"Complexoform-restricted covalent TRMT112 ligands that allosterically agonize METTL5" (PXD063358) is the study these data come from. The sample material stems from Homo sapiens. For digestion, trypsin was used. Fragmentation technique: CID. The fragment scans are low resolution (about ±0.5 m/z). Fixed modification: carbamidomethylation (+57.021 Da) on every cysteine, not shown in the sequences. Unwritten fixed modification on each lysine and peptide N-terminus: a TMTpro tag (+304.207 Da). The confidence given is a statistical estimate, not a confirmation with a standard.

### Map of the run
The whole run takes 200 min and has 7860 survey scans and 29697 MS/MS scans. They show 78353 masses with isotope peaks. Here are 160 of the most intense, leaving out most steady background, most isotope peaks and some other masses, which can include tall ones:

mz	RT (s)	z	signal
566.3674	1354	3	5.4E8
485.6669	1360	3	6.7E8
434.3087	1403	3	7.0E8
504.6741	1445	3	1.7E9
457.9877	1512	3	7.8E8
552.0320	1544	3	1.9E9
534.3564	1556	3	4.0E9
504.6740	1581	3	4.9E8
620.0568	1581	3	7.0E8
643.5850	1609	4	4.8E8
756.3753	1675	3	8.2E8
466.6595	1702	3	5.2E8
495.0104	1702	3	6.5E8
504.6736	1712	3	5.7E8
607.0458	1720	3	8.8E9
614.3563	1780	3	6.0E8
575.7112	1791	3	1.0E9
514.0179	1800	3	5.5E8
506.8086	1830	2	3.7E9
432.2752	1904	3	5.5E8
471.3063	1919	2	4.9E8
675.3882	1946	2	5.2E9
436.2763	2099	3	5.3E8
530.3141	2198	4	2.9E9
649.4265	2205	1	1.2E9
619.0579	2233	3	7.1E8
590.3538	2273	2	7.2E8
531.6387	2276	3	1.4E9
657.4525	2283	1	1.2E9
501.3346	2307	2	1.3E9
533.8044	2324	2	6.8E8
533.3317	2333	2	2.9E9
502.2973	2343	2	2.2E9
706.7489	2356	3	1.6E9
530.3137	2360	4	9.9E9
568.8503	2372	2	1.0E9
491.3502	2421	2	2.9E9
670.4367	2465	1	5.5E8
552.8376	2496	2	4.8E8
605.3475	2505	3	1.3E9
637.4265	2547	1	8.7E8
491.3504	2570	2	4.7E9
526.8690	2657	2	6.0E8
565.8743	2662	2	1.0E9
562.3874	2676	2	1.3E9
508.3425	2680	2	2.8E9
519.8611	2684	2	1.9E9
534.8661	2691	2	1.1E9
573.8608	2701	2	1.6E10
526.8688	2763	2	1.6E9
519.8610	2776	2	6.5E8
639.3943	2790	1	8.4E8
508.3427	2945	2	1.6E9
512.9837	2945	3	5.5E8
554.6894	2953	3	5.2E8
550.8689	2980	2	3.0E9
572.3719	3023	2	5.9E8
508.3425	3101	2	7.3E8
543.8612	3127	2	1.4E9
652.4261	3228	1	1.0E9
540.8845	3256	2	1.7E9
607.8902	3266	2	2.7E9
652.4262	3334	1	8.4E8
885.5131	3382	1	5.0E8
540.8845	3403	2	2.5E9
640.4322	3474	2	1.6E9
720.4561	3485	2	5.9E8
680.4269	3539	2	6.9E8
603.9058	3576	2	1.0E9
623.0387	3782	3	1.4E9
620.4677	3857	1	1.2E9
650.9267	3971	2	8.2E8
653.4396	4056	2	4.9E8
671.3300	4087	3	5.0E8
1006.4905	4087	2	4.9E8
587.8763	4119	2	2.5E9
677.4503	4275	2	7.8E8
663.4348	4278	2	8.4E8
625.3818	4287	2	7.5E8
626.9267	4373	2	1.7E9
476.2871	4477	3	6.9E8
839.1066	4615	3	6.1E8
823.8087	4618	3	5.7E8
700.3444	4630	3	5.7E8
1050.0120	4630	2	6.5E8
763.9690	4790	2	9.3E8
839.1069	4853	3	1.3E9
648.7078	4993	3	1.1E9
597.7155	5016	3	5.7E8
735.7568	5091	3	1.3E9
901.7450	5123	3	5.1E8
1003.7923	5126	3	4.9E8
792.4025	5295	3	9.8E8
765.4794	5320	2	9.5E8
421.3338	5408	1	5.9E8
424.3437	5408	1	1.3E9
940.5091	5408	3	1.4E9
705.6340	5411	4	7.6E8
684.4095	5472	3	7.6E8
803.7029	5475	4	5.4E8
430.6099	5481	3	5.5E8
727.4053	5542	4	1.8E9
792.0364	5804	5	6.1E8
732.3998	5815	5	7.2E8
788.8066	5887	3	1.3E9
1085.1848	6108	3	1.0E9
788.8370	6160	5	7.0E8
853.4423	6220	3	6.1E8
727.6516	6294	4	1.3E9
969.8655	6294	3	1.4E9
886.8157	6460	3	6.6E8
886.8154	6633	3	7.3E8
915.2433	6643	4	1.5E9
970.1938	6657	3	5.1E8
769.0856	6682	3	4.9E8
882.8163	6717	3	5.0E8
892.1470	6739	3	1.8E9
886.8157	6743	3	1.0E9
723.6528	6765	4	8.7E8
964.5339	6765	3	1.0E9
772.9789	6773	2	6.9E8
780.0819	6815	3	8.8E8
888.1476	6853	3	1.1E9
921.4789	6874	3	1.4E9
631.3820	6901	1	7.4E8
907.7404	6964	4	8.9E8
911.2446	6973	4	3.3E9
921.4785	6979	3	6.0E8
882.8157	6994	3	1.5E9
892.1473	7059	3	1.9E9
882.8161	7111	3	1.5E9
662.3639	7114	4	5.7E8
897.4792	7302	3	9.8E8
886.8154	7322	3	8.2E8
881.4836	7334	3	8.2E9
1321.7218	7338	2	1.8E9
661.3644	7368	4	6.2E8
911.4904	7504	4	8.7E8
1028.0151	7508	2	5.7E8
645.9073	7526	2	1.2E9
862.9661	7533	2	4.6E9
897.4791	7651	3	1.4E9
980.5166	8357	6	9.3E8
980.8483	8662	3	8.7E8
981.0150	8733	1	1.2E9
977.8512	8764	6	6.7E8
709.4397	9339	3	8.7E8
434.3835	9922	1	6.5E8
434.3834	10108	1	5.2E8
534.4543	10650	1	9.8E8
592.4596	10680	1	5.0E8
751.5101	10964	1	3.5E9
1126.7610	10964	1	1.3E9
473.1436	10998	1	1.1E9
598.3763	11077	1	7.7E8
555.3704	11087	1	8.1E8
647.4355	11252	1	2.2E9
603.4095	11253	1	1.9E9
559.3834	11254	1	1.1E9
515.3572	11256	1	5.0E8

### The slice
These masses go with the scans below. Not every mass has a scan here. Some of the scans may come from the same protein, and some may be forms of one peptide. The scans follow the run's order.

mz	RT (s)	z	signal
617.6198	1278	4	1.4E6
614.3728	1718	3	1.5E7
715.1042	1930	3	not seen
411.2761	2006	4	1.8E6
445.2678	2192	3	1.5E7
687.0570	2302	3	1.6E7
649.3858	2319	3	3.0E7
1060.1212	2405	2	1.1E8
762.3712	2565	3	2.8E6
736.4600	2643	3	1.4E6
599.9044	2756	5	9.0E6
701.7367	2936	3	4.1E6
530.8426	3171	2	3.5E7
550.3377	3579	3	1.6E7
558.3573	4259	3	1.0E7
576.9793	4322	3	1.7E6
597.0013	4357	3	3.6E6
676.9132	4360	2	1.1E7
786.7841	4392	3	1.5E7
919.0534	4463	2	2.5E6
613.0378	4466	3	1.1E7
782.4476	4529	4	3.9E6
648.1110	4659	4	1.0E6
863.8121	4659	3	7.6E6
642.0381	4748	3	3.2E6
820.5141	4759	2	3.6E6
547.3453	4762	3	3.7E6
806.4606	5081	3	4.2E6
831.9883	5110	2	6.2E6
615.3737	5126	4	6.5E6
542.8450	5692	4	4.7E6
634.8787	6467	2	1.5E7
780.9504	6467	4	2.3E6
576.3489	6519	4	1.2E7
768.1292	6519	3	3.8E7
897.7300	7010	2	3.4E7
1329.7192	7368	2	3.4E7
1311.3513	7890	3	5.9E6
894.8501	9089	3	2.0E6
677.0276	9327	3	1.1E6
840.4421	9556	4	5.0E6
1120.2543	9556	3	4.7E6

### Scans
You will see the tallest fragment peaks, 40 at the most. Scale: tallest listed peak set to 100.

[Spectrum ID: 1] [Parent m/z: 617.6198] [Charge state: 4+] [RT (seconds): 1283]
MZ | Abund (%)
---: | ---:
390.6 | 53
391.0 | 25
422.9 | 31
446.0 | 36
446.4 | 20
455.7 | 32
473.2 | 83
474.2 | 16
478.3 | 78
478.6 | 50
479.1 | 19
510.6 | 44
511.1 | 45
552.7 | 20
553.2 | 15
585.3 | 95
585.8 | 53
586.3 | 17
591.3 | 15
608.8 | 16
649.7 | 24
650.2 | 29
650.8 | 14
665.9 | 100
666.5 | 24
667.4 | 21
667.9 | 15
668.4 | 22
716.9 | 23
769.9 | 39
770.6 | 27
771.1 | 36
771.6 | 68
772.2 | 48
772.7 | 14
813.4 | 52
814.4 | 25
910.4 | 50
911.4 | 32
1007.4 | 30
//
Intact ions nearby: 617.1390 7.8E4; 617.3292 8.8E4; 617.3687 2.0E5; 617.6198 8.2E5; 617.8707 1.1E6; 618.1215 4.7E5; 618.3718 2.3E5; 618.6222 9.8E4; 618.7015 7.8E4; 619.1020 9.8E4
Peptide candidates:
1. KKPPPPPPQDGPGSR [secure]
Peak labels:
* 473.2 = y(5)
* 813.4 = y(8)
* 910.4 = y(9)
* 455.7 = y(9)^2+
* 1007.4 = y(10)
* 553.2 = y(11)^2+
* 650.2 = y(13)^2+
* 665.9 = b(10)^3+
* 474.2 = y(5) isotope
* 814.4 = y(8) isotope
* 911.4 = y(9) isotope

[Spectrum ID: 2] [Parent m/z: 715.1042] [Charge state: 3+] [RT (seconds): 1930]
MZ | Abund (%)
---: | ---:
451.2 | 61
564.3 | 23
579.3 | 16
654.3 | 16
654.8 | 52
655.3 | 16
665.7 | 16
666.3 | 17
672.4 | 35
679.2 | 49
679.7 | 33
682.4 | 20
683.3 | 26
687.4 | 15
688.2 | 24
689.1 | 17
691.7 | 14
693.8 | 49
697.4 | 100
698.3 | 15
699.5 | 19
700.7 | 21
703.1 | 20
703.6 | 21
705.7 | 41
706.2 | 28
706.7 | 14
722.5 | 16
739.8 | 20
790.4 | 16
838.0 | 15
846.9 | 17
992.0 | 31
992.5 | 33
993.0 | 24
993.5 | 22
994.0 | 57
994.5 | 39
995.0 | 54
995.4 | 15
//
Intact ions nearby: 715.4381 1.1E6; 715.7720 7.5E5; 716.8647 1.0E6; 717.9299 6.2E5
Peptide candidates:
1. KSNQQNLGTIK [secure]
Peak labels:
* 451.2 = y(1)
* 564.3 = y(2)
* 722.5 = y(4)
* 654.8 = b(6)^2+
* 739.8 = b(8)^2+
* 790.4 = b(9)^2+
* 846.9 = b(10)^2+

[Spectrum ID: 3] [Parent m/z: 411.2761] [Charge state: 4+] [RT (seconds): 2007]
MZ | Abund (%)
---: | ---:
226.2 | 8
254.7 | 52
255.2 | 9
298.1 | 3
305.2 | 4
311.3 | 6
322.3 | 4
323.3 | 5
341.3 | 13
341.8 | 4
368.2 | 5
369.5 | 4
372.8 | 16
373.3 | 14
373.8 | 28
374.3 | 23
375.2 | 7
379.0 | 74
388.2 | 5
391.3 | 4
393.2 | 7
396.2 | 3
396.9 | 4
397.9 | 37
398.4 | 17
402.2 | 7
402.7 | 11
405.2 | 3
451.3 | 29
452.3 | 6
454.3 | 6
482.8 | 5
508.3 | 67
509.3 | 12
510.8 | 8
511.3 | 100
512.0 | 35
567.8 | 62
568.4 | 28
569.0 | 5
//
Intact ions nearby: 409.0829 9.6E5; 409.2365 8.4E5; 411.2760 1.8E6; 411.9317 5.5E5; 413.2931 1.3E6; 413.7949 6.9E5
Peptide candidates:
1. KAVGGLGK [secure]
Peak labels:
* 451.3 = y(1)
* 508.3 = y(2)
* 254.7 = y(2)^2+
* 368.2 = y(5)^2+
* 511.3 = b(5)^2+
* 567.8 = b(6)^2+
* 452.3 = y(1) isotope
* 509.3 = y(2) isotope

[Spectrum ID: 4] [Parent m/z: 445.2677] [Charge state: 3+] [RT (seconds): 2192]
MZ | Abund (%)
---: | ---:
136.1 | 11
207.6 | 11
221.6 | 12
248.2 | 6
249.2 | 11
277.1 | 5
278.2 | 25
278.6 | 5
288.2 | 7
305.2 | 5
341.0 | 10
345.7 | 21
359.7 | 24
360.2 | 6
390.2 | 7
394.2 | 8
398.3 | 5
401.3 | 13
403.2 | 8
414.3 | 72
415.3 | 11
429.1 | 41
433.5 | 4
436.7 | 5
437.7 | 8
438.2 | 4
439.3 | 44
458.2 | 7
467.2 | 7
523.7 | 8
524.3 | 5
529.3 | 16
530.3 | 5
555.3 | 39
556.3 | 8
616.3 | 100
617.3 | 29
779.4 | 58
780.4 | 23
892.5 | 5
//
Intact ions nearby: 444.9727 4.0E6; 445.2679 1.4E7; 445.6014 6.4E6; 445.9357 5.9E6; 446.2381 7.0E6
Peptide candidates:
1. HIYSQLLR [secure]
Peak labels:
* 288.2 = y(2)
* 401.3 = y(3)
* 529.3 = y(4)
* 616.3 = y(5)
* 779.4 = y(6)
* 390.2 = y(6)^2+
* 892.5 = y(7)
* 221.6 = b(1)^2+
* 555.3 = b(2)
* 278.2 = b(2)^2+
* 359.7 = b(3)^2+
* 403.2 = b(4)^2+
* 467.2 = b(5)^2+
* 523.7 = b(6)^2+
* 437.7 = y(7)-18^2+
* 394.2 = b(4)-18^2+
* 458.2 = b(5)-18^2+
* 414.3 = a(1)
* 439.3 = p-18^3+
* 136.1 = immonium Y
* 530.3 = y(4) isotope
* 556.3 = b(2) isotope
* 617.3 = y(5) isotope
* 780.4 = y(6) isotope

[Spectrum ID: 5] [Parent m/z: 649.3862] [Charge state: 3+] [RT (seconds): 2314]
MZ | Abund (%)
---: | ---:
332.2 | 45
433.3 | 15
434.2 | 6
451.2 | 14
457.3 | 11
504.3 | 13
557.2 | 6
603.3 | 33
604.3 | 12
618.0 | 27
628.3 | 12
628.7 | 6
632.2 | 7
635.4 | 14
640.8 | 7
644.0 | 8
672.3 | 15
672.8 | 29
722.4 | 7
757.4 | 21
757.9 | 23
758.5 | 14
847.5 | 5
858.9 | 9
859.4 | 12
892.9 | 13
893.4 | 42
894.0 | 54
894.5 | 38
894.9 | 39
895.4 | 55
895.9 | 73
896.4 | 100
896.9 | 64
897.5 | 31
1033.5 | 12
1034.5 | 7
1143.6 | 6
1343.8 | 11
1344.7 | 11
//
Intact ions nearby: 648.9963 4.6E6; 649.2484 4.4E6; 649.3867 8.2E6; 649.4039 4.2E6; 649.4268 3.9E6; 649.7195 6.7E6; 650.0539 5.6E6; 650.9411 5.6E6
Peptide candidates:
1. QAVPGRPGPFPSK [secure]
Peak labels:
* 451.2 = y(1)
* 635.4 = y(3)
* 1033.5 = y(7)
* 1343.8 = y(10)
* 672.8 = y(10)^2+
* 722.4 = y(11)^2+
* 757.9 = y(12)^2+
* 433.3 = b(1)
* 504.3 = b(2)
* 603.3 = b(3)
* 457.3 = b(6)^2+
* 434.2 = b(1) isotope
* 604.3 = b(3) isotope
* 1034.5 = y(7) isotope
* 1344.7 = y(10) isotope

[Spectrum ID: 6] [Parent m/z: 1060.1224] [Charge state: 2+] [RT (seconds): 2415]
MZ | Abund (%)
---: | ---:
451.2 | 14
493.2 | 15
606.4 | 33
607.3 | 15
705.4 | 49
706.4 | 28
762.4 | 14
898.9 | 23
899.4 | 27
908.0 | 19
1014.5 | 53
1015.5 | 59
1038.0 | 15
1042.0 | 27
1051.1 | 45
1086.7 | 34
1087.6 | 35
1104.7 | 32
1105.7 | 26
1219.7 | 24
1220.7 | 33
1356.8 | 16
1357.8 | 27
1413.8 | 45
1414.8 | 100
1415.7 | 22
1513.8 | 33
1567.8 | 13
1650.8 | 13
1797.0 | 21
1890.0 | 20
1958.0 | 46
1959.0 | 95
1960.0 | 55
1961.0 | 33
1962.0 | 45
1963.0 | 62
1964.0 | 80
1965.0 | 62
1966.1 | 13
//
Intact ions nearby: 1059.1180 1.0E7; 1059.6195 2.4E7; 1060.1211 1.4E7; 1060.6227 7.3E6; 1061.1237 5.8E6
Peptide candidates:
1. STDPVTTKETK [favoured]
2. STPDVTTKETK [outside chance]
Two adjacent residues could be the other way round.
Peak labels, assuming the first:
* 451.2 = y(1)
* 1414.8 = y(7)
* 493.2 = b(2)
* 705.4 = b(4)
* 1567.8 = b(9)
* 1650.8 = b(10)-18
* 1051.1 = p-18^2+
* 706.4 = b(4) isotope
* 1415.7 = y(7) isotope

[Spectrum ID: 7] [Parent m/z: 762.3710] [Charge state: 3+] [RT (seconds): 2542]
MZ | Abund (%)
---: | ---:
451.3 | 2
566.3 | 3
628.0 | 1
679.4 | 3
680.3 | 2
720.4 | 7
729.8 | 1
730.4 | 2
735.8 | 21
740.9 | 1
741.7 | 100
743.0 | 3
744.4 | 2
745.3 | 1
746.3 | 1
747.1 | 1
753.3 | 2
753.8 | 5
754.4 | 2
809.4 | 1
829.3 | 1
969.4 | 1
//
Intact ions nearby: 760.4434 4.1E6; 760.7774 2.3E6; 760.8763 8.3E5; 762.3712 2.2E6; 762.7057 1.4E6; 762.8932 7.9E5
Peptide candidates: unidentified

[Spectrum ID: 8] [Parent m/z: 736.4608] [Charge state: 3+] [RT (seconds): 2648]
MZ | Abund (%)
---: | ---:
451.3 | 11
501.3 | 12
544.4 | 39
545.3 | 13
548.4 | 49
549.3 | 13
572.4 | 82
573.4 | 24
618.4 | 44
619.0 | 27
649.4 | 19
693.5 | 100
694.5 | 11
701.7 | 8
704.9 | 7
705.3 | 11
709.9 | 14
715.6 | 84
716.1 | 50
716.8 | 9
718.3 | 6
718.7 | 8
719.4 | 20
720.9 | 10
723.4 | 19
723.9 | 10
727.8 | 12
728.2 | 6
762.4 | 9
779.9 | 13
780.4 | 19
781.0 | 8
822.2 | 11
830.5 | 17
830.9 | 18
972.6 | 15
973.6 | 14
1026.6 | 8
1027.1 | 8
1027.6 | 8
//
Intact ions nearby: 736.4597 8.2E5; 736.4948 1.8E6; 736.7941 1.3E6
Peptide candidates:
1. KANANQPLLTPK [probable]
Peak labels:
* 451.3 = y(1)
* 548.4 = y(2)
* 649.4 = y(3)
* 762.4 = y(4)
* 972.6 = y(6)
* 618.4 = b(6)^2+
* 723.4 = b(8)^2+
* 779.9 = b(9)^2+
* 830.9 = b(10)^2+
* 549.3 = y(2) isotope

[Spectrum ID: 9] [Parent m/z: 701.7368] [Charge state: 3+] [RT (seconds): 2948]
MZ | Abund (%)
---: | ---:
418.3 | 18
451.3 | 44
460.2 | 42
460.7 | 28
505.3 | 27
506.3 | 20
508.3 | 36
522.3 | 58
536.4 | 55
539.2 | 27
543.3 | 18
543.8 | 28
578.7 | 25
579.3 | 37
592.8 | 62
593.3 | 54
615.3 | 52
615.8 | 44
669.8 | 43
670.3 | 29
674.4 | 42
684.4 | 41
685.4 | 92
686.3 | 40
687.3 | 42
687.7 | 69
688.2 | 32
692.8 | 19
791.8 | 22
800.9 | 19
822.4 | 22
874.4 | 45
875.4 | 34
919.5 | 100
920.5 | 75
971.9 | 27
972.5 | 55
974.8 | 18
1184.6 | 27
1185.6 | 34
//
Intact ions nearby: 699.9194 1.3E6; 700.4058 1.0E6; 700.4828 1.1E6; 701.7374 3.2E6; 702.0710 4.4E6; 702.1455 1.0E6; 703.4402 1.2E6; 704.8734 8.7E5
Peptide candidates:
1. LFHTAPNVPHYAK [secure]
Peak labels:
* 451.3 = y(1)
* 522.3 = y(2)
* 685.4 = y(3)
* 822.4 = y(4)
* 919.5 = y(5)
* 460.2 = y(5)^2+
* 615.3 = y(8)^2+
* 418.3 = b(1)
* 874.4 = b(5)
* 543.8 = b(7)^2+
* 1184.6 = b(8)
* 592.8 = b(8)^2+
* 791.8 = b(11)^2+
* 505.3 = y(2)-17
* 684.4 = b(3)-18
* 674.4 = a(3)
* 686.3 = y(3) isotope
* 920.5 = y(5) isotope

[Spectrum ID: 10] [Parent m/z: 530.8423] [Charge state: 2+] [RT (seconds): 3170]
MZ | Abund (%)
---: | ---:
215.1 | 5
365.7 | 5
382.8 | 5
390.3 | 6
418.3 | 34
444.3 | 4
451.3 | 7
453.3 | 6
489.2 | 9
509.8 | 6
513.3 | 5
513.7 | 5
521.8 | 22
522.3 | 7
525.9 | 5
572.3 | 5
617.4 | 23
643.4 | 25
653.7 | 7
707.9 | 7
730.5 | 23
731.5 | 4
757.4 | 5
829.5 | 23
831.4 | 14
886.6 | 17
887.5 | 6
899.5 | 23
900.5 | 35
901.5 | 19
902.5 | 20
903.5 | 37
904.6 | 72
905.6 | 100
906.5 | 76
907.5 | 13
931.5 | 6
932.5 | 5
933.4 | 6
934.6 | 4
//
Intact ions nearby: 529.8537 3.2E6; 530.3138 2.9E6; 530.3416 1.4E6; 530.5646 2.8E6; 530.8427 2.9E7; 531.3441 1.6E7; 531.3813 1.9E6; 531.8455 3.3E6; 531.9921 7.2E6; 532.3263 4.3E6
Peptide candidates:
1. LAQLVGR [secure]
Peak labels:
* 444.3 = y(4)
* 572.3 = y(5)
* 643.4 = y(6)
* 418.3 = b(1)
* 489.2 = b(2)
* 617.4 = b(3)
* 730.5 = b(4)
* 829.5 = b(5)
* 886.6 = b(6)
* 215.1 = y(2)-17
* 390.3 = a(1)
* 521.8 = p-18^2+
* 731.5 = b(4) isotope
* 887.5 = b(6) isotope

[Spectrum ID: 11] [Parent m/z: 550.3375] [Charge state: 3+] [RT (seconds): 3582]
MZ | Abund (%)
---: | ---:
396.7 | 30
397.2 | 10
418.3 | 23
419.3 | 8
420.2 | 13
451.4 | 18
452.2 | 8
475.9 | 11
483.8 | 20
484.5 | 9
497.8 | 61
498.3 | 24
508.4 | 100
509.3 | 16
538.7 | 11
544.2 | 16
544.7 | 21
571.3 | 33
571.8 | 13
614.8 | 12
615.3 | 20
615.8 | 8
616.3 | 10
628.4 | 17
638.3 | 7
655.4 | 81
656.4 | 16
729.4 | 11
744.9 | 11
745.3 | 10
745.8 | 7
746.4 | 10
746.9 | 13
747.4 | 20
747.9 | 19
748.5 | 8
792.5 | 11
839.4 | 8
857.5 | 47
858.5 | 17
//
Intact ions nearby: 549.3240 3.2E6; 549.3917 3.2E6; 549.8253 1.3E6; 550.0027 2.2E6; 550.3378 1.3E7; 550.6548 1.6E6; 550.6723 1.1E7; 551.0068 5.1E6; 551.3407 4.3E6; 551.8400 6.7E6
Peptide candidates:
1. LPITQHFGK [secure]
Peak labels:
* 451.4 = y(1)
* 508.4 = y(2)
* 655.4 = y(3)
* 792.5 = y(4)
* 396.7 = y(4)^2+
* 418.3 = b(1)
* 628.4 = b(3)
* 729.4 = b(4)
* 857.5 = b(5)
* 497.8 = b(6)^2+
* 571.3 = b(7)^2+
* 638.3 = y(3)-17
* 839.4 = b(5)-18
* 419.3 = b(1) isotope
* 509.3 = y(2) isotope
* 656.4 = y(3) isotope
* 858.5 = b(5) isotope

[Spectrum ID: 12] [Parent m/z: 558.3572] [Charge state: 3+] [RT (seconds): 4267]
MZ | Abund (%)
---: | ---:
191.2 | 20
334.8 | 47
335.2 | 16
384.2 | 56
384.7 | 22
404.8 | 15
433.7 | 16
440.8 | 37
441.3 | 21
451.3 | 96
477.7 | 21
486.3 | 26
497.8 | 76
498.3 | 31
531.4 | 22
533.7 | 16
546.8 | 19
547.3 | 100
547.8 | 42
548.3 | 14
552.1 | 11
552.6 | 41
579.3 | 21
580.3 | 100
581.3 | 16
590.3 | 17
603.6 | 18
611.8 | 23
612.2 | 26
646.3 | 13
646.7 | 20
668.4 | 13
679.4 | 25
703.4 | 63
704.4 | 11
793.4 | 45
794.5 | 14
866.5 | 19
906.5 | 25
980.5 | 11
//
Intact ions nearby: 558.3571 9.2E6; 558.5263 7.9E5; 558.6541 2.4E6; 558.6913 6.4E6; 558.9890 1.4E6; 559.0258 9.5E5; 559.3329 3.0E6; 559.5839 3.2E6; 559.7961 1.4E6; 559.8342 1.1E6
Peptide candidates:
1. LIHVLNVEK [secure]
Peak labels:
* 451.3 = y(1)
* 580.3 = y(2)
* 679.4 = y(3)
* 793.4 = y(4)
* 906.5 = y(5)
* 531.4 = b(2)
* 668.4 = b(3)
* 334.8 = b(3)^2+
* 384.2 = b(4)^2+
* 440.8 = b(5)^2+
* 497.8 = b(6)^2+
* 547.3 = b(7)^2+
* 612.2 = b(8)^2+
* 552.6 = p-18^3+
* 581.3 = y(2) isotope
* 794.5 = y(4) isotope

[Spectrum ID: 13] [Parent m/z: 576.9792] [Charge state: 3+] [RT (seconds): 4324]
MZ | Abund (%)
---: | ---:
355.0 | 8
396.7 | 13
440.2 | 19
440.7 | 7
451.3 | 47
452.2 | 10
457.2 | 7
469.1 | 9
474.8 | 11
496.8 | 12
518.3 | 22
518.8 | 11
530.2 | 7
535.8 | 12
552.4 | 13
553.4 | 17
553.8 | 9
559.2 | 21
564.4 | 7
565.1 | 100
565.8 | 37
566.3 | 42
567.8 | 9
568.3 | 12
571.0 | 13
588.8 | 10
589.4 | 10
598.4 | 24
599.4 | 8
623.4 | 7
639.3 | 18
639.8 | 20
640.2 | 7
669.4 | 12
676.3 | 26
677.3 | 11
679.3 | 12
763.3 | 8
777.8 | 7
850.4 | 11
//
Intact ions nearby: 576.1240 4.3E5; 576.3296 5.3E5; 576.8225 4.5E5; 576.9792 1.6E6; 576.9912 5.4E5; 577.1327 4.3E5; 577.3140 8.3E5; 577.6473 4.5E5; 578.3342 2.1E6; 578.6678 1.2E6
Peptide candidates:
1. FLNLSSSPSM[Oxidation]AVR [secure]
Peak labels:
* 676.3 = y(6)
* 763.3 = y(7)
* 850.4 = y(8)
* 469.1 = y(9)^2+
* 639.8 = y(12)^2+
* 679.3 = b(3)
* 777.8 = b(12)^2+
* 474.8 = b(6)-18^2+
* 518.3 = b(7)-18^2+
* 571.0 = p-18^3+
* 677.3 = y(6) isotope

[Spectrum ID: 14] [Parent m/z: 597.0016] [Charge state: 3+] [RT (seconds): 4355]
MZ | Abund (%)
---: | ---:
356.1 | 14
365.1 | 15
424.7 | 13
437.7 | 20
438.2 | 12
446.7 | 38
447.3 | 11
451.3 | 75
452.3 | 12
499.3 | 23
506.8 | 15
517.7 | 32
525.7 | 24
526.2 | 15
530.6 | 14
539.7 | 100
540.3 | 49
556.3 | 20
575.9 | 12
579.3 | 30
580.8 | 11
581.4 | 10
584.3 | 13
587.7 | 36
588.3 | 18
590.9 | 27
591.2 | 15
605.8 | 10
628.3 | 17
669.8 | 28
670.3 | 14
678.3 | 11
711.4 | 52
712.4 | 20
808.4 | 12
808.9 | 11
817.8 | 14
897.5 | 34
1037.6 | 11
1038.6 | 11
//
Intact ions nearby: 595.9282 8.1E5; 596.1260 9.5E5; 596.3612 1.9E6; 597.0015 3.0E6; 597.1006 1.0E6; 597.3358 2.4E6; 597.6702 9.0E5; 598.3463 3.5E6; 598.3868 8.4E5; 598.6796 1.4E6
Peptide candidates:
1. EGHTYWLFK [secure]
Peak labels:
* 451.3 = y(1)
* 711.4 = y(3)
* 897.5 = y(4)
* 678.3 = y(8)^2+
* 628.3 = b(3)
* 365.1 = b(4)^2+
* 446.7 = b(5)^2+
* 539.7 = b(6)^2+
* 437.7 = b(5)-18^2+
* 581.4 = y(6)^2+ or y(2)-17
* 591.2 = p-18^3+
* 452.3 = y(1) isotope
* 712.4 = y(3) isotope

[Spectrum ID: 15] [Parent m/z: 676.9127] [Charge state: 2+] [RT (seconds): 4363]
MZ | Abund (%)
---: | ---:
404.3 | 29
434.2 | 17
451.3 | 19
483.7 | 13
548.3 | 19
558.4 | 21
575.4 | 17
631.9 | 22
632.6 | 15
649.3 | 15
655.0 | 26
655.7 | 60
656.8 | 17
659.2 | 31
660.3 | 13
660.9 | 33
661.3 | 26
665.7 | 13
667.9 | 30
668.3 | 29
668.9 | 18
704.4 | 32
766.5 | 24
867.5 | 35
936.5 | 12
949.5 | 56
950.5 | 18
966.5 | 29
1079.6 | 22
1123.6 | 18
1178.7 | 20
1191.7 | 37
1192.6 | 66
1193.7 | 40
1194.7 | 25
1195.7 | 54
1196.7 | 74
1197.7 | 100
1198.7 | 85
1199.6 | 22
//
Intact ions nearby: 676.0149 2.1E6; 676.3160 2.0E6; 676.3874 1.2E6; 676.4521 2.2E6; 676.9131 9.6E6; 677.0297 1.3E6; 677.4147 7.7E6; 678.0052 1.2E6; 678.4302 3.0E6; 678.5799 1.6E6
Peptide candidates:
1. VNSVYVLVR [secure]
Peak labels:
* 649.3 = y(5)
* 949.5 = y(8)
* 404.3 = b(1)
* 704.4 = b(4)
* 867.5 = b(5)
* 966.5 = b(6)
* 1079.6 = b(7)
* 1178.7 = b(8)
* 667.9 = p-18^2+
* 950.5 = y(8) isotope

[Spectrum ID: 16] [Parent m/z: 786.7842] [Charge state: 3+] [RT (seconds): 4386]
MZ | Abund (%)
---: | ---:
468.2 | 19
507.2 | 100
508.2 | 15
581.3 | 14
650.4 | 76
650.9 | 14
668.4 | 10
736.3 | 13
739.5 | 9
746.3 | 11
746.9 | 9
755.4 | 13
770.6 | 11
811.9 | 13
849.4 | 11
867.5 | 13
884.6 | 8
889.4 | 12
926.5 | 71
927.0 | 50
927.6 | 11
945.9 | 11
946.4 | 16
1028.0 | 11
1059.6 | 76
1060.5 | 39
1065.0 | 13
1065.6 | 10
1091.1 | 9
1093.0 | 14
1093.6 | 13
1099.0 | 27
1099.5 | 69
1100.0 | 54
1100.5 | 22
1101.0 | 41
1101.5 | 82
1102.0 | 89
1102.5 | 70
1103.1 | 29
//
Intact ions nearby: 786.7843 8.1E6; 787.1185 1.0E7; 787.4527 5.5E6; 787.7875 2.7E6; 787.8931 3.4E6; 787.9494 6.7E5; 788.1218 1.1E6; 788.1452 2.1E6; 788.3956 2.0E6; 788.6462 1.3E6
Peptide candidates:
1. YLSAQKPLLNDGQFR [secure]
Peak labels:
* 507.2 = y(4)
* 736.3 = y(6)
* 849.4 = y(7)
* 1059.6 = y(9)
* 889.4 = y(13)^2+
* 468.2 = b(1)
* 581.3 = b(2)
* 668.4 = b(3)
* 739.5 = b(4)
* 867.5 = b(5)
* 755.4 = b(8)^2+
* 811.9 = b(9)^2+
* 926.5 = b(11)^2+
* 650.4 = b(6)^2+ or b(3)-18
* 508.2 = y(4) isotope
* 1060.5 = y(9) isotope

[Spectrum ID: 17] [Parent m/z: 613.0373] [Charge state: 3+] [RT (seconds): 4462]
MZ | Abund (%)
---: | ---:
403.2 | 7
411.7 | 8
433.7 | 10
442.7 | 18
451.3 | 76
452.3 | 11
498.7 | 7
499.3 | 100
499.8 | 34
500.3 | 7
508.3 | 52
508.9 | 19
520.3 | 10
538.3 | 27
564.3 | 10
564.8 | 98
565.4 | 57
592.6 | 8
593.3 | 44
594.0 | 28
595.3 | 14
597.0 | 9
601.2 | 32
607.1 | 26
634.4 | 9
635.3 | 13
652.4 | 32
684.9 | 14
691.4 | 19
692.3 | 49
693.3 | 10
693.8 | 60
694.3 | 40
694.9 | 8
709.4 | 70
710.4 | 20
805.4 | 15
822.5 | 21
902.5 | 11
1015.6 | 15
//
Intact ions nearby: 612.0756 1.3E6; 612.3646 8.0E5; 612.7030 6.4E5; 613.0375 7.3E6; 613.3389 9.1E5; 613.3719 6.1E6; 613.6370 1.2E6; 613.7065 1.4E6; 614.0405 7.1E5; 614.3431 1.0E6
Peptide candidates:
1. LGPAGTTILGNSK [secure]
Peak labels:
* 451.3 = y(1)
* 538.3 = y(2)
* 652.4 = y(3)
* 709.4 = y(4)
* 822.5 = y(5)
* 411.7 = y(5)^2+
* 902.5 = b(7)
* 1015.6 = b(8)
* 508.3 = b(8)^2+
* 564.8 = b(9)^2+
* 593.3 = b(10)^2+
* 693.8 = b(12)^2+
* 520.3 = y(2)-18
* 634.4 = y(3)-18
* 635.3 = y(3)-17
* 691.4 = y(4)-18
* 692.3 = y(4)-17
* 805.4 = y(5)-17
* 442.7 = b(7)-18^2+
* 499.3 = b(8)-18^2+
* 684.9 = b(12)-18^2+
* 607.1 = p-18^3+
* 452.3 = y(1) isotope
* 693.3 = y(4)-17 isotope

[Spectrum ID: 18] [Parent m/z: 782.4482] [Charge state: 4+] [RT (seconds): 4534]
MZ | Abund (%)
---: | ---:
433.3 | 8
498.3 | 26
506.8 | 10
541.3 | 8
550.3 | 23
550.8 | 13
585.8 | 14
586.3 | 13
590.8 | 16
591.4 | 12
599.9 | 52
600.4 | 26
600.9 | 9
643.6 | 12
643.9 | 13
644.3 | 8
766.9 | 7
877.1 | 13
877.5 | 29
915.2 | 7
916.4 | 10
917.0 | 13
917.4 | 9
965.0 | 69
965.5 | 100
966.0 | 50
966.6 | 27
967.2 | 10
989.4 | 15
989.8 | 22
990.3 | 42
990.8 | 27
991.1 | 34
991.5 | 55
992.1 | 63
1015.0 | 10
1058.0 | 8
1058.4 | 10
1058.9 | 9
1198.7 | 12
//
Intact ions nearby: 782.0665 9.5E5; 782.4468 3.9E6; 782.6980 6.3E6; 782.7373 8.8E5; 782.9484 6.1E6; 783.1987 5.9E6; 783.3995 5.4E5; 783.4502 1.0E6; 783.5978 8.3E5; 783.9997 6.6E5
Peptide candidates:
1. KQFSVPPAPTRPSCPAVAEIPLR [probable]
Peak labels:
* 498.3 = y(4)
* 965.5 = y(9)
* 917.0 = y(17)^2+
* 965.0 = y(18)^2+
* 643.9 = y(18)^3+
* 1015.0 = y(19)^2+
* 1058.4 = y(20)^2+
* 433.3 = b(2)^2+
* 506.8 = b(3)^2+
* 550.3 = b(4)^2+
* 1198.7 = b(5)
* 599.9 = b(5)^2+
* 915.2 = b(20)^3+
* 541.3 = b(4)-18^2+

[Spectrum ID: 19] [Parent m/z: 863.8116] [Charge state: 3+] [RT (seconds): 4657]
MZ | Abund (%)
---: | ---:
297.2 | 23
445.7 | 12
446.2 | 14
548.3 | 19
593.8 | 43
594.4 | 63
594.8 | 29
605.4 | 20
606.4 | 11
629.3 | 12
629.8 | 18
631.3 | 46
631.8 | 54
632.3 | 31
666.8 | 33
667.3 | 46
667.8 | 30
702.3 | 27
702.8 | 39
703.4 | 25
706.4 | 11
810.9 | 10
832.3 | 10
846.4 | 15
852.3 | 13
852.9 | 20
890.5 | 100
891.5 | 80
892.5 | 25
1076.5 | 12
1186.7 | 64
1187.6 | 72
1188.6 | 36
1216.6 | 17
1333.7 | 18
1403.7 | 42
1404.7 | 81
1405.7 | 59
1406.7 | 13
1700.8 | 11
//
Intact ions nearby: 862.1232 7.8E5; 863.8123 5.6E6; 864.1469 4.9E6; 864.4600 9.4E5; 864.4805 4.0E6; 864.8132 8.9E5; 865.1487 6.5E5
Peptide candidates:
1. WTNLGTVNAAAPAQPSTGPK [probable]
Peak labels:
* 548.3 = y(2)
* 605.4 = y(3)
* 890.5 = y(6)
* 446.2 = y(6)^2+
* 1186.7 = y(9)
* 593.8 = y(9)^2+
* 629.8 = y(10)^2+
* 1076.5 = b(7)
* 667.3 = b(10)^2+
* 1403.7 = b(11)
* 702.8 = b(11)^2+
* 706.4 = b(3) or y(4)

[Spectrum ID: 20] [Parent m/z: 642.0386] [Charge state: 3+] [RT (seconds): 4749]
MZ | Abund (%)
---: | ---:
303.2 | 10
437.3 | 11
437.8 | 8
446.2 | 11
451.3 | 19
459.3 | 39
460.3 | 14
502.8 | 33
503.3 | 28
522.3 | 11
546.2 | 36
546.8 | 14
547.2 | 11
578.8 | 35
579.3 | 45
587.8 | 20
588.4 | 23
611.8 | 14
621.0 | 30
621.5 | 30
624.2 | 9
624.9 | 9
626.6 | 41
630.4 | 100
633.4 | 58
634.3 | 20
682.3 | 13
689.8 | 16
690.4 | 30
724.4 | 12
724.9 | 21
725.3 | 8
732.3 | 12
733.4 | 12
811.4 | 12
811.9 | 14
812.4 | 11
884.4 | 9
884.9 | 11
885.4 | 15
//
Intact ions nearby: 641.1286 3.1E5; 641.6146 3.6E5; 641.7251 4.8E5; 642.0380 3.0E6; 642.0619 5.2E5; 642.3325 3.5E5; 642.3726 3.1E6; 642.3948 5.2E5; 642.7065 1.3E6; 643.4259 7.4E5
Peptide candidates:
1. VLTTTALSTVSSGVQR [probable]
Peak labels:
* 303.2 = y(2)
* 459.3 = y(4)
* 546.2 = y(5)
* 633.4 = y(6)
* 732.3 = y(7)
* 690.4 = b(11)^2+
* 733.4 = b(12)^2+
* 811.9 = b(14)^2+
* 460.3 = y(4) isotope
* 634.3 = y(6) isotope

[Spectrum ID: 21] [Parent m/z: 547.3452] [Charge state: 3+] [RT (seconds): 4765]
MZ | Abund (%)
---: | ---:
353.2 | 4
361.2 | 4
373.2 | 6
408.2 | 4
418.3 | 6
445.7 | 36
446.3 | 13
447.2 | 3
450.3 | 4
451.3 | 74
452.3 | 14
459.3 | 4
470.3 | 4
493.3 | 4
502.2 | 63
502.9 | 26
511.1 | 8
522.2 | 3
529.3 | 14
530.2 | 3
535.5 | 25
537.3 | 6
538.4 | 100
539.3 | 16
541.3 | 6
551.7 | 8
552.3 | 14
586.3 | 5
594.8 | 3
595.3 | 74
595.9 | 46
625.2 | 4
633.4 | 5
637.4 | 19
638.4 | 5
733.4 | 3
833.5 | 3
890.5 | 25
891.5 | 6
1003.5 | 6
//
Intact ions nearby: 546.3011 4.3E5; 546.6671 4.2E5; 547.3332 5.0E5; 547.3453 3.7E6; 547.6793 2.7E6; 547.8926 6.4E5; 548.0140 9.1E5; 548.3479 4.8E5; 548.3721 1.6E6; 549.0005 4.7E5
Peptide candidates:
1. LSQSLGLVSK [secure]
Peak labels:
* 451.3 = y(1)
* 538.4 = y(2)
* 637.4 = y(3)
* 418.3 = b(1)
* 633.4 = b(3)
* 833.5 = b(5)
* 890.5 = b(6)
* 445.7 = b(6)^2+
* 1003.5 = b(7)
* 502.2 = b(7)^2+
* 552.3 = b(8)^2+
* 595.3 = b(9)^2+
* 408.2 = b(5)-18^2+
* 493.3 = b(7)-18^2+
* 452.3 = y(1) isotope
* 539.3 = y(2) isotope
* 638.4 = y(3) isotope
* 891.5 = b(6) isotope

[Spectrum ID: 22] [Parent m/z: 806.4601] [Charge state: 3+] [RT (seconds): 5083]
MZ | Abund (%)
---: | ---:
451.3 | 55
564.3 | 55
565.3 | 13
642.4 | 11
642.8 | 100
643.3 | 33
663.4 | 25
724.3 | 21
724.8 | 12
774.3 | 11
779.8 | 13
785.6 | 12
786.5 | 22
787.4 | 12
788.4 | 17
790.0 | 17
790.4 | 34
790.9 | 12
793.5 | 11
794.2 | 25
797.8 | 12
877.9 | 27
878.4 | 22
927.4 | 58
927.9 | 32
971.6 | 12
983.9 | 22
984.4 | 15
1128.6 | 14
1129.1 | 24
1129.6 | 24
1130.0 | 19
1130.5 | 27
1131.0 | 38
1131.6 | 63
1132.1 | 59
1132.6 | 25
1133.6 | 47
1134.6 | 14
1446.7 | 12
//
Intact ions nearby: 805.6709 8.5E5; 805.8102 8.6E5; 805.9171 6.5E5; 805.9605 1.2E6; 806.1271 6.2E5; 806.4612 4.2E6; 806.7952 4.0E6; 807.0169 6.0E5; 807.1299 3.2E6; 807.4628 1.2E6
Peptide candidates:
1. YKAPTDYCFVLK [secure]
Peak labels:
* 451.3 = y(1)
* 564.3 = y(2)
* 663.4 = y(3)
* 1133.6 = y(6)
* 1446.7 = y(9)
* 971.6 = b(3)
* 642.8 = b(6)^2+
* 724.8 = b(7)^2+
* 877.9 = b(9)^2+
* 927.4 = b(10)^2+
* 983.9 = b(11)^2+
* 793.5 = y(4)-17
* 565.3 = y(2) isotope
* 1134.6 = y(6) isotope

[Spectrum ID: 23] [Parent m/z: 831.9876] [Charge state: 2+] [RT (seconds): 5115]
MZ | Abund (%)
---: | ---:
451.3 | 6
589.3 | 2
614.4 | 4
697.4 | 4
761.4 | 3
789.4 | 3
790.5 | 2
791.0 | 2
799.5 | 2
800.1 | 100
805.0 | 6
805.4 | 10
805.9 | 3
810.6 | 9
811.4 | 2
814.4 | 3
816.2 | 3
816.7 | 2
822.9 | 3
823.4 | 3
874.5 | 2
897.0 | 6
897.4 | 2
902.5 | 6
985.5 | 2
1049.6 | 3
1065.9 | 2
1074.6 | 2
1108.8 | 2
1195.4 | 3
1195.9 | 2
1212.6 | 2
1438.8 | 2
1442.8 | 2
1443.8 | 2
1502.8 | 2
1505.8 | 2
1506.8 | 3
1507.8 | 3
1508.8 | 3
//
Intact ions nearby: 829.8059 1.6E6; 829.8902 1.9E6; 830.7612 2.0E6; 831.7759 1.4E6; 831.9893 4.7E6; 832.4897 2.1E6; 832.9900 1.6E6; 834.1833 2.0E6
Peptide candidates:
1. GVQSLLM[Oxidation]YK [probable]
Peak labels:
* 451.3 = y(1)
* 614.4 = y(2)
* 761.4 = y(3)
* 1074.6 = y(6)
* 589.3 = b(3)
* 789.4 = b(5)
* 902.5 = b(6)
* 1049.6 = b(7)
* 1212.6 = b(8)
* 822.9 = p-18^2+
* 790.5 = b(5) isotope

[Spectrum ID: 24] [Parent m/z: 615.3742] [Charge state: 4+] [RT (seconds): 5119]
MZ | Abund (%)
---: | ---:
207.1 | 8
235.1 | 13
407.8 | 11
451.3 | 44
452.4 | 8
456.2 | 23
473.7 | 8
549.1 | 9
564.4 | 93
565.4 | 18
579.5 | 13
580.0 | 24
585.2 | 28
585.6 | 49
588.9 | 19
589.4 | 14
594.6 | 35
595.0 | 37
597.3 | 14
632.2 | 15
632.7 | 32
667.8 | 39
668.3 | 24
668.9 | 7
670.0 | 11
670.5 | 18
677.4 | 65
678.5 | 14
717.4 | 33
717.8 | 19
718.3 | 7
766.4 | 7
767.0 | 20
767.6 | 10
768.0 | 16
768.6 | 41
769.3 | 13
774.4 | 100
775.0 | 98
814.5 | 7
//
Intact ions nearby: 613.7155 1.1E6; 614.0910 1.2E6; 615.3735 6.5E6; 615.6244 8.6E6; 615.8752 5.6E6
Peptide candidates:
1. RVLSGEFQIVNPHLLK [secure]
Peak labels:
* 451.3 = y(1)
* 564.4 = y(2)
* 677.4 = y(3)
* 814.5 = y(4)
* 473.7 = b(6)^2+
* 667.8 = b(9)^2+
* 717.4 = b(10)^2+
* 774.4 = b(11)^2+
* 595.0 = b(13)^3+
* 632.7 = b(14)^3+
* 456.2 = y(9)^3+ or y(5)^2+
* 452.4 = y(1) isotope
* 565.4 = y(2) isotope
* 678.5 = y(3) isotope

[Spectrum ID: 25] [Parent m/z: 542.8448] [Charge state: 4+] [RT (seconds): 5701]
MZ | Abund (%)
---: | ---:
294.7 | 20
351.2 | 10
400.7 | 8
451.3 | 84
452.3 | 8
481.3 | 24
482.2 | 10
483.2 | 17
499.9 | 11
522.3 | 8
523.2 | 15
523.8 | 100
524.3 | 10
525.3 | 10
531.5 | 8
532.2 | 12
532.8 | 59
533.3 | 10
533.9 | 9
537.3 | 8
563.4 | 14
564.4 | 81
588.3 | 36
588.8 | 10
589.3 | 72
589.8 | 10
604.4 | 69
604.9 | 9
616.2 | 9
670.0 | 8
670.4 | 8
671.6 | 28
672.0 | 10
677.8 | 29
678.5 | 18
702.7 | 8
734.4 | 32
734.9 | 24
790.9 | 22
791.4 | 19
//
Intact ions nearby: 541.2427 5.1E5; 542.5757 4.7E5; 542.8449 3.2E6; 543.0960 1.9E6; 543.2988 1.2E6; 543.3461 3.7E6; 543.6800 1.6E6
Peptide candidates:
1. LKIEDFILHK [secure]
Peak labels:
* 451.3 = y(1)
* 588.3 = y(2)
* 481.3 = y(5)^2+
* 604.4 = b(5)^2+
* 677.8 = b(6)^2+
* 734.4 = b(7)^2+
* 790.9 = b(8)^2+
* 452.3 = y(1) isotope

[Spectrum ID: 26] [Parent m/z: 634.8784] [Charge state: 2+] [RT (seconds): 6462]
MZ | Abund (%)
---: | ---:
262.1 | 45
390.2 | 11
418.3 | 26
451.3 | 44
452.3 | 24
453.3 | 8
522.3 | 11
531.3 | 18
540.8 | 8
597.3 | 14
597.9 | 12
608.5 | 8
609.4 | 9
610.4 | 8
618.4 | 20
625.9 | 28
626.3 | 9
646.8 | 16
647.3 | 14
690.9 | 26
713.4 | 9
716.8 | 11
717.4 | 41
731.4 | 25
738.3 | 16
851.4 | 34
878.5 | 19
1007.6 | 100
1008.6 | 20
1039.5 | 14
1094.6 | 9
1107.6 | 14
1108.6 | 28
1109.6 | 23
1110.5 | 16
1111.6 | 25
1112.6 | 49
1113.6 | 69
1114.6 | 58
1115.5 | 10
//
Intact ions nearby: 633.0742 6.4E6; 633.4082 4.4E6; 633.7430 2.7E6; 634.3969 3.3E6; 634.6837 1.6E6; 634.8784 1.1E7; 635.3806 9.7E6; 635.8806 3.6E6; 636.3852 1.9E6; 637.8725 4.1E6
Peptide candidates:
1. LLSIFESR [secure]
Peak labels:
* 262.1 = y(2)
* 738.3 = y(6)
* 851.4 = y(7)
* 418.3 = b(1)
* 531.3 = b(2)
* 618.4 = b(3)
* 731.4 = b(4)
* 878.5 = b(5)
* 1007.6 = b(6)
* 1094.6 = b(7)
* 713.4 = b(4)-18
* 390.2 = a(1)
* 625.9 = p-18^2+
* 1008.6 = b(6) isotope

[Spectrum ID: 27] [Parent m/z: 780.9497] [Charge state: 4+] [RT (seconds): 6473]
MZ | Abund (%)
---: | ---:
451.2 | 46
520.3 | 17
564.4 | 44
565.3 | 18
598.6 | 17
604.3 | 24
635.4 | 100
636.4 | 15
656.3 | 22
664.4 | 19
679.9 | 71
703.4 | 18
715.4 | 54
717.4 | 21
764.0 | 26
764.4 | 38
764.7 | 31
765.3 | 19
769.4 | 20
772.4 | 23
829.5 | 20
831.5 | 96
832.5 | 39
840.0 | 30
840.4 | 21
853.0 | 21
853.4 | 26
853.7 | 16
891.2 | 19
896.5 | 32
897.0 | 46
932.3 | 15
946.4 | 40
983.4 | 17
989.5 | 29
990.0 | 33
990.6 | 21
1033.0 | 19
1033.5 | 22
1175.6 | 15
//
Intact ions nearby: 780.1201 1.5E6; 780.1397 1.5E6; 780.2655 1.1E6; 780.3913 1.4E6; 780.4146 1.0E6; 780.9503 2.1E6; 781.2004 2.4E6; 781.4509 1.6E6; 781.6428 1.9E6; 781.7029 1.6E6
Peptide candidates:
1. ALDINPQSSVLLCHIGVVQHALK [secure]
Peak labels:
* 451.2 = y(1)
* 564.4 = y(2)
* 635.4 = y(3)
* 772.4 = y(4)
* 703.4 = y(10)^2+
* 840.0 = y(12)^2+
* 897.0 = y(13)^2+
* 946.4 = y(14)^2+
* 990.0 = y(15)^2+
* 1033.5 = y(16)^2+
* 764.4 = y(18)^3+
* 604.3 = b(3)
* 717.4 = b(4)
* 831.5 = b(5)
* 983.4 = b(15)^2+
* 1175.6 = b(19)^2+
* 829.5 = b(20)^3+
* 853.4 = b(21)^3+
* 769.4 = b(12)-18^2+
* 565.3 = y(2) isotope
* 636.4 = y(3) isotope
* 832.5 = b(5) isotope

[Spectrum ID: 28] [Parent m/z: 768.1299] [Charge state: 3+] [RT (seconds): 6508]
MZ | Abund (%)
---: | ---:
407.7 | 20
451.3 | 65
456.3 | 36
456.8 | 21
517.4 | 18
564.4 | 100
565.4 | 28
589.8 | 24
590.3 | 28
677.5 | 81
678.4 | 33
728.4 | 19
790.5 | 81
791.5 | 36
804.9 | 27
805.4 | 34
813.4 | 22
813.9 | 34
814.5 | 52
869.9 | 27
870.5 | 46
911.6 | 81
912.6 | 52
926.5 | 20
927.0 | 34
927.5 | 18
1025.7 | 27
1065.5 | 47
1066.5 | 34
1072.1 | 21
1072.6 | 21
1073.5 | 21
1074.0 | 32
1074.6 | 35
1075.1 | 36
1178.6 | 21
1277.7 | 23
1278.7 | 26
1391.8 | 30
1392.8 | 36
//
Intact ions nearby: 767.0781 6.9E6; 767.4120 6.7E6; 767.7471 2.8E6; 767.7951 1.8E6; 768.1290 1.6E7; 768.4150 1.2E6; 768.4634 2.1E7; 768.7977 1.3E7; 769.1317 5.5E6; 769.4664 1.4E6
Against scan 24, this peptide measures about 156.10 Da lighter. Shared peaks include scan 24's y(1), y(2), y(3) and y(4). Moved by the same mass, divided by the ion's charge: that scan's b(9)^2+ to 589.8 (b(8)^2+ here).
Peptide candidates:
1. VLSGEFQIVNPHLLK [secure]
Peak labels:
* 451.3 = y(1)
* 564.4 = y(2)
* 677.5 = y(3)
* 814.5 = y(4)
* 407.7 = y(4)^2+
* 911.6 = y(5)
* 456.8 = y(5)^2+
* 1025.7 = y(6)
* 517.4 = b(2)
* 790.5 = b(5)
* 1065.5 = b(7)
* 1178.6 = b(8)
* 589.8 = b(8)^2+
* 1277.7 = b(9)
* 1391.8 = b(10)
* 813.9 = b(12)^2+
* 870.5 = b(13)^2+
* 927.0 = b(14)^2+
* 804.9 = b(12)-18^2+ or b(12)-17^2+
* 565.4 = y(2) isotope
* 678.4 = y(3) isotope
* 791.5 = b(5) isotope
* 912.6 = y(5) isotope
* 1066.5 = b(7) isotope

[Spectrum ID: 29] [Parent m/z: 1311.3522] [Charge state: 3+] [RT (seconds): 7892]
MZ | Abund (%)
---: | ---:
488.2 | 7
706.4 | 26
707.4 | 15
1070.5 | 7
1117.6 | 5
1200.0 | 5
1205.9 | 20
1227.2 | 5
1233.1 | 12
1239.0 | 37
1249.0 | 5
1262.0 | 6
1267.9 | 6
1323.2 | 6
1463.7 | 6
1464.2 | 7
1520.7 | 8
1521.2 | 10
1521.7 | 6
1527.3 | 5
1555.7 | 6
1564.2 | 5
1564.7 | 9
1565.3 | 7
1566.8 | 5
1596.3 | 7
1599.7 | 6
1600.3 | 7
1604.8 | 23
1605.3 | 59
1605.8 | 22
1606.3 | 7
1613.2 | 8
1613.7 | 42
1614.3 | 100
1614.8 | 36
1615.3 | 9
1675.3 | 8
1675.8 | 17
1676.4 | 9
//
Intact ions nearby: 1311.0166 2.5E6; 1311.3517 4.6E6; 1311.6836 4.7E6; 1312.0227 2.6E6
Peptide candidates: unknown

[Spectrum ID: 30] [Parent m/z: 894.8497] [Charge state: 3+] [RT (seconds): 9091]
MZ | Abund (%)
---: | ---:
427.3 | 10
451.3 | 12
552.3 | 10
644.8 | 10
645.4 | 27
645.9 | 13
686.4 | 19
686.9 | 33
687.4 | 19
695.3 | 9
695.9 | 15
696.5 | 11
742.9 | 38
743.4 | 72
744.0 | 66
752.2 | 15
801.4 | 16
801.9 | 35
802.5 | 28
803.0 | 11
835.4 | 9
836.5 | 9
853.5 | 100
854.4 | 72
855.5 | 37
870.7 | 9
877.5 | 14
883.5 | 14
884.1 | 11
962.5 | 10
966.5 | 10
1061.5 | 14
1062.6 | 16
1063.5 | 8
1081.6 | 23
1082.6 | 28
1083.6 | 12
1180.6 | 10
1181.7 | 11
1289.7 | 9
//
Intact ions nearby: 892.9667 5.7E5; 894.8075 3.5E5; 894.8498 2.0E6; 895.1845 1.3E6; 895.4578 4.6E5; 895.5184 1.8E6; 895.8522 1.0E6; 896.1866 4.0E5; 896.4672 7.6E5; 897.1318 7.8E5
Peptide candidates:
1. IFSPNVVNLTLVDLPGM[Oxidation]TK [probable]
Peak labels:
* 451.3 = y(1)
* 552.3 = y(2)
* 853.5 = y(5)
* 427.3 = y(5)^2+
* 966.5 = y(6)
* 1081.6 = y(7)
* 1180.6 = y(8)
* 962.5 = b(6)
* 1061.5 = b(7)
* 645.4 = b(9)^2+
* 695.9 = b(10)^2+
* 752.2 = b(11)^2+
* 801.9 = b(12)^2+
* 802.5 = y(12)-18^2+
* 686.4 = b(10)-18^2+
* 742.9 = b(11)-18^2+
* 835.4 = y(5)-18 or a(5)

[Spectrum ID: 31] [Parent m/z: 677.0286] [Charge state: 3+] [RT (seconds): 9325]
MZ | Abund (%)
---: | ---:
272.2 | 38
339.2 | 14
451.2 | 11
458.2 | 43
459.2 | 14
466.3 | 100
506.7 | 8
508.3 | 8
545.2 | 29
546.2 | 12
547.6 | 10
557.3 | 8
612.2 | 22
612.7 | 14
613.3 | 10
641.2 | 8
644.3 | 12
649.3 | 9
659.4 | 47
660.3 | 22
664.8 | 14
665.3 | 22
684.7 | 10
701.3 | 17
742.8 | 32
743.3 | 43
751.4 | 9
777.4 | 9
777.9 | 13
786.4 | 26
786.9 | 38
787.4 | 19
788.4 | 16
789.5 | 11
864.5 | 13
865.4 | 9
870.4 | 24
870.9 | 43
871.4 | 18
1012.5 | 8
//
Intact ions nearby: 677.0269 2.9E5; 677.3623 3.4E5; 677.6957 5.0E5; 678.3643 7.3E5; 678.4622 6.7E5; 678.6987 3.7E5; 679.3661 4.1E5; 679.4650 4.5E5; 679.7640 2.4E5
Peptide candidates:
1. AIFDLFTESGVSWPR [secure]
Peak labels:
* 272.2 = y(2)
* 458.2 = y(3)
* 545.2 = y(4)
* 644.3 = y(5)
* 701.3 = y(6)
* 751.4 = b(4)
* 864.5 = b(5)
* 506.7 = b(6)^2+
* 557.3 = b(7)^2+
* 665.3 = b(9)^2+
* 743.3 = b(11)^2+
* 786.9 = b(12)^2+
* 777.4 = b(12)-18^2+
* 870.4 = b(13)-18^2+
* 546.2 = y(4) isotope

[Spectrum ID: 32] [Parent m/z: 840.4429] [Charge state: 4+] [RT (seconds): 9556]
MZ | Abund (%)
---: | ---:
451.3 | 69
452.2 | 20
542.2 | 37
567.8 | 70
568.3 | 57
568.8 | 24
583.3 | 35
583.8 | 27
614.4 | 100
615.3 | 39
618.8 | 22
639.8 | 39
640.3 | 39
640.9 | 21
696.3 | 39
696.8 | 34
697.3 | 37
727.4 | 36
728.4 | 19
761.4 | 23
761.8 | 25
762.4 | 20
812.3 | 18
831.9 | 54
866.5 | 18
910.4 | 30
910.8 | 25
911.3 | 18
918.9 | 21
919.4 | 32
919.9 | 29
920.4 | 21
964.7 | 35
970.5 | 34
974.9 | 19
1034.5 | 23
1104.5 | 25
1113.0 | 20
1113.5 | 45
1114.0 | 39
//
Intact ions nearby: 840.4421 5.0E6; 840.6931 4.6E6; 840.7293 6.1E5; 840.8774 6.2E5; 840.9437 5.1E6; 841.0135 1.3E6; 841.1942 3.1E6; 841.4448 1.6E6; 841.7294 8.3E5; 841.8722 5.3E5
Peptide candidates:
1. AQQLWYAIIESQTETGTPYM[Oxidation]LYK [probable]
Peak labels:
* 451.3 = y(1)
* 614.4 = y(2)
* 727.4 = y(3)
* 761.8 = y(10)^2+
* 812.3 = y(11)^2+
* 919.9 = y(13)^2+
* 919.4 = b(13)^2+
* 1034.5 = b(15)^2+
* 1113.5 = b(17)^2+
* 452.2 = y(1) isotope
* 615.3 = y(2) isotope

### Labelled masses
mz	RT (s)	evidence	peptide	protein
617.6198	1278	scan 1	KKPPPPPPQDGPGSR	JADE2
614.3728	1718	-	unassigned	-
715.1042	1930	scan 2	KSNQQNLGTIK	RRM1
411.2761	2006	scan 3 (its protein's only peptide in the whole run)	KAVGGLGK	DCD, a contaminant (rests on one peptide)
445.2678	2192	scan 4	HIYSQLLR	EDRF1
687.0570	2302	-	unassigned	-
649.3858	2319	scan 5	QAVPGRPGPFPSK	PRRC2C
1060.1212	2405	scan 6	STDPVTTKETK (uncertain)	PRRC2C, if the peptide is right
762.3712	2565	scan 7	unassigned	-
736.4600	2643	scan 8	KANANQPLLTPK	JADE2
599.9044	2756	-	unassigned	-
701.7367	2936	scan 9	LFHTAPNVPHYAK	METAP1
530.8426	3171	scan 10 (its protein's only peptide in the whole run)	LAQLVGR	SGPP1 (or a close relative) (rests on one peptide)
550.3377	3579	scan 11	LPITQHFGK	DENND1C
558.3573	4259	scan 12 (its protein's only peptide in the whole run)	LIHVLNVEK	WDR62 (rests on one peptide)
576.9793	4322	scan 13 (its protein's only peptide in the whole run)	FLNLSSSPSM[Oxidation]AVR	MMS19 (rests on one peptide)
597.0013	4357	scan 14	EGHTYWLFK	EDRF1
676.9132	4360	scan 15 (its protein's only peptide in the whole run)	VNSVYVLVR	FAR1 (rests on one peptide)
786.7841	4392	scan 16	YLSAQKPLLNDGQFR	CPT2
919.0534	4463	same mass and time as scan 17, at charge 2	LGPAGTTILGNSK	EDRF1
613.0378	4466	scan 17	LGPAGTTILGNSK	EDRF1
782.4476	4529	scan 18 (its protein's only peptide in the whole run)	KQFSVPPAPTRPSCPAVAEIPLR	KIF2C (rests on one peptide)
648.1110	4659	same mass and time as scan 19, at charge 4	WTNLGTVNAAAPAQPSTGPK	APBB1IP
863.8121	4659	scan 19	WTNLGTVNAAAPAQPSTGPK	APBB1IP
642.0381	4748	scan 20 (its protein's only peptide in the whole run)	VLTTTALSTVSSGVQR	CLASP2 (rests on one peptide)
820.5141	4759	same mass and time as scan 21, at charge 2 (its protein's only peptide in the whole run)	LSQSLGLVSK	YTHDC2 (rests on one peptide)
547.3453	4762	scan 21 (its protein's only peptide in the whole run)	LSQSLGLVSK	YTHDC2 (rests on one peptide)
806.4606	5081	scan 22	YKAPTDYCFVLK	APBB1IP
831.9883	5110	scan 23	GVQSLLM[Oxidation]YK	DENND1C
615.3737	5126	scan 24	RVLSGEFQIVNPHLLK	RRM1
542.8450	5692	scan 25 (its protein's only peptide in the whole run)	LKIEDFILHK	PRKCQ (rests on one peptide)
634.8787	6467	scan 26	LLSIFESR	EDRF1
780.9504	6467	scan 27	ALDINPQSSVLLCHIGVVQHALK	CDC27
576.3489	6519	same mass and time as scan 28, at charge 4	VLSGEFQIVNPHLLK	RRM1
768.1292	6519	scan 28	VLSGEFQIVNPHLLK	RRM1
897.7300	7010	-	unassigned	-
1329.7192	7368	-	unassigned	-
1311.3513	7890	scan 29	unassigned	-
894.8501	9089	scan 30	IFSPNVVNLTLVDLPGM[Oxidation]TK	DNM1L
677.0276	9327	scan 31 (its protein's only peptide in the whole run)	AIFDLFTESGVSWPR	NLRC3 (rests on one peptide)
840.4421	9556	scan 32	AQQLWYAIIESQTETGTPYM[Oxidation]LYK	RRM1
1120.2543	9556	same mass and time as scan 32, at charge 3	AQQLWYAIIESQTETGTPYM[Oxidation]LYK	RRM1

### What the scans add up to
- Scans 1 and 8: 2 peptides of E3 ubiquitin-protein ligase Jade-2 (JADE2, Q9NQC1). These scans cover residues 436-447 and 604-618 of its 790 residues.
- Scans 2, 24, 28 and 32: 4 peptides of Ribonucleoside-diphosphate reductase large subunit (RRM1, P23921). These scans cover residues 386-408, 414-424 and 628-643 of its 792 residues.
- Scans 4, 14, 17 and 26: 4 peptides of Erythroid differentiation-related factor 1 (EDRF1, Q3B7T1). These scans cover residues 87-99, 417-425, 1155-1162 and 1196-1203 of its 1238 residues.
- Scans 11 and 23: 2 peptides of DENN domain-containing protein 1C (DENND1C, Q8IV53). These scans cover residues 461-469 and 497-505 of its 801 residues.
- Scans 19 and 22: 2 peptides of Amyloid beta A4 precursor protein-binding family B member 1-interacting protein (APBB1IP, Q7Z5R6). These scans cover residues 374-385 and 440-459 of its 666 residues.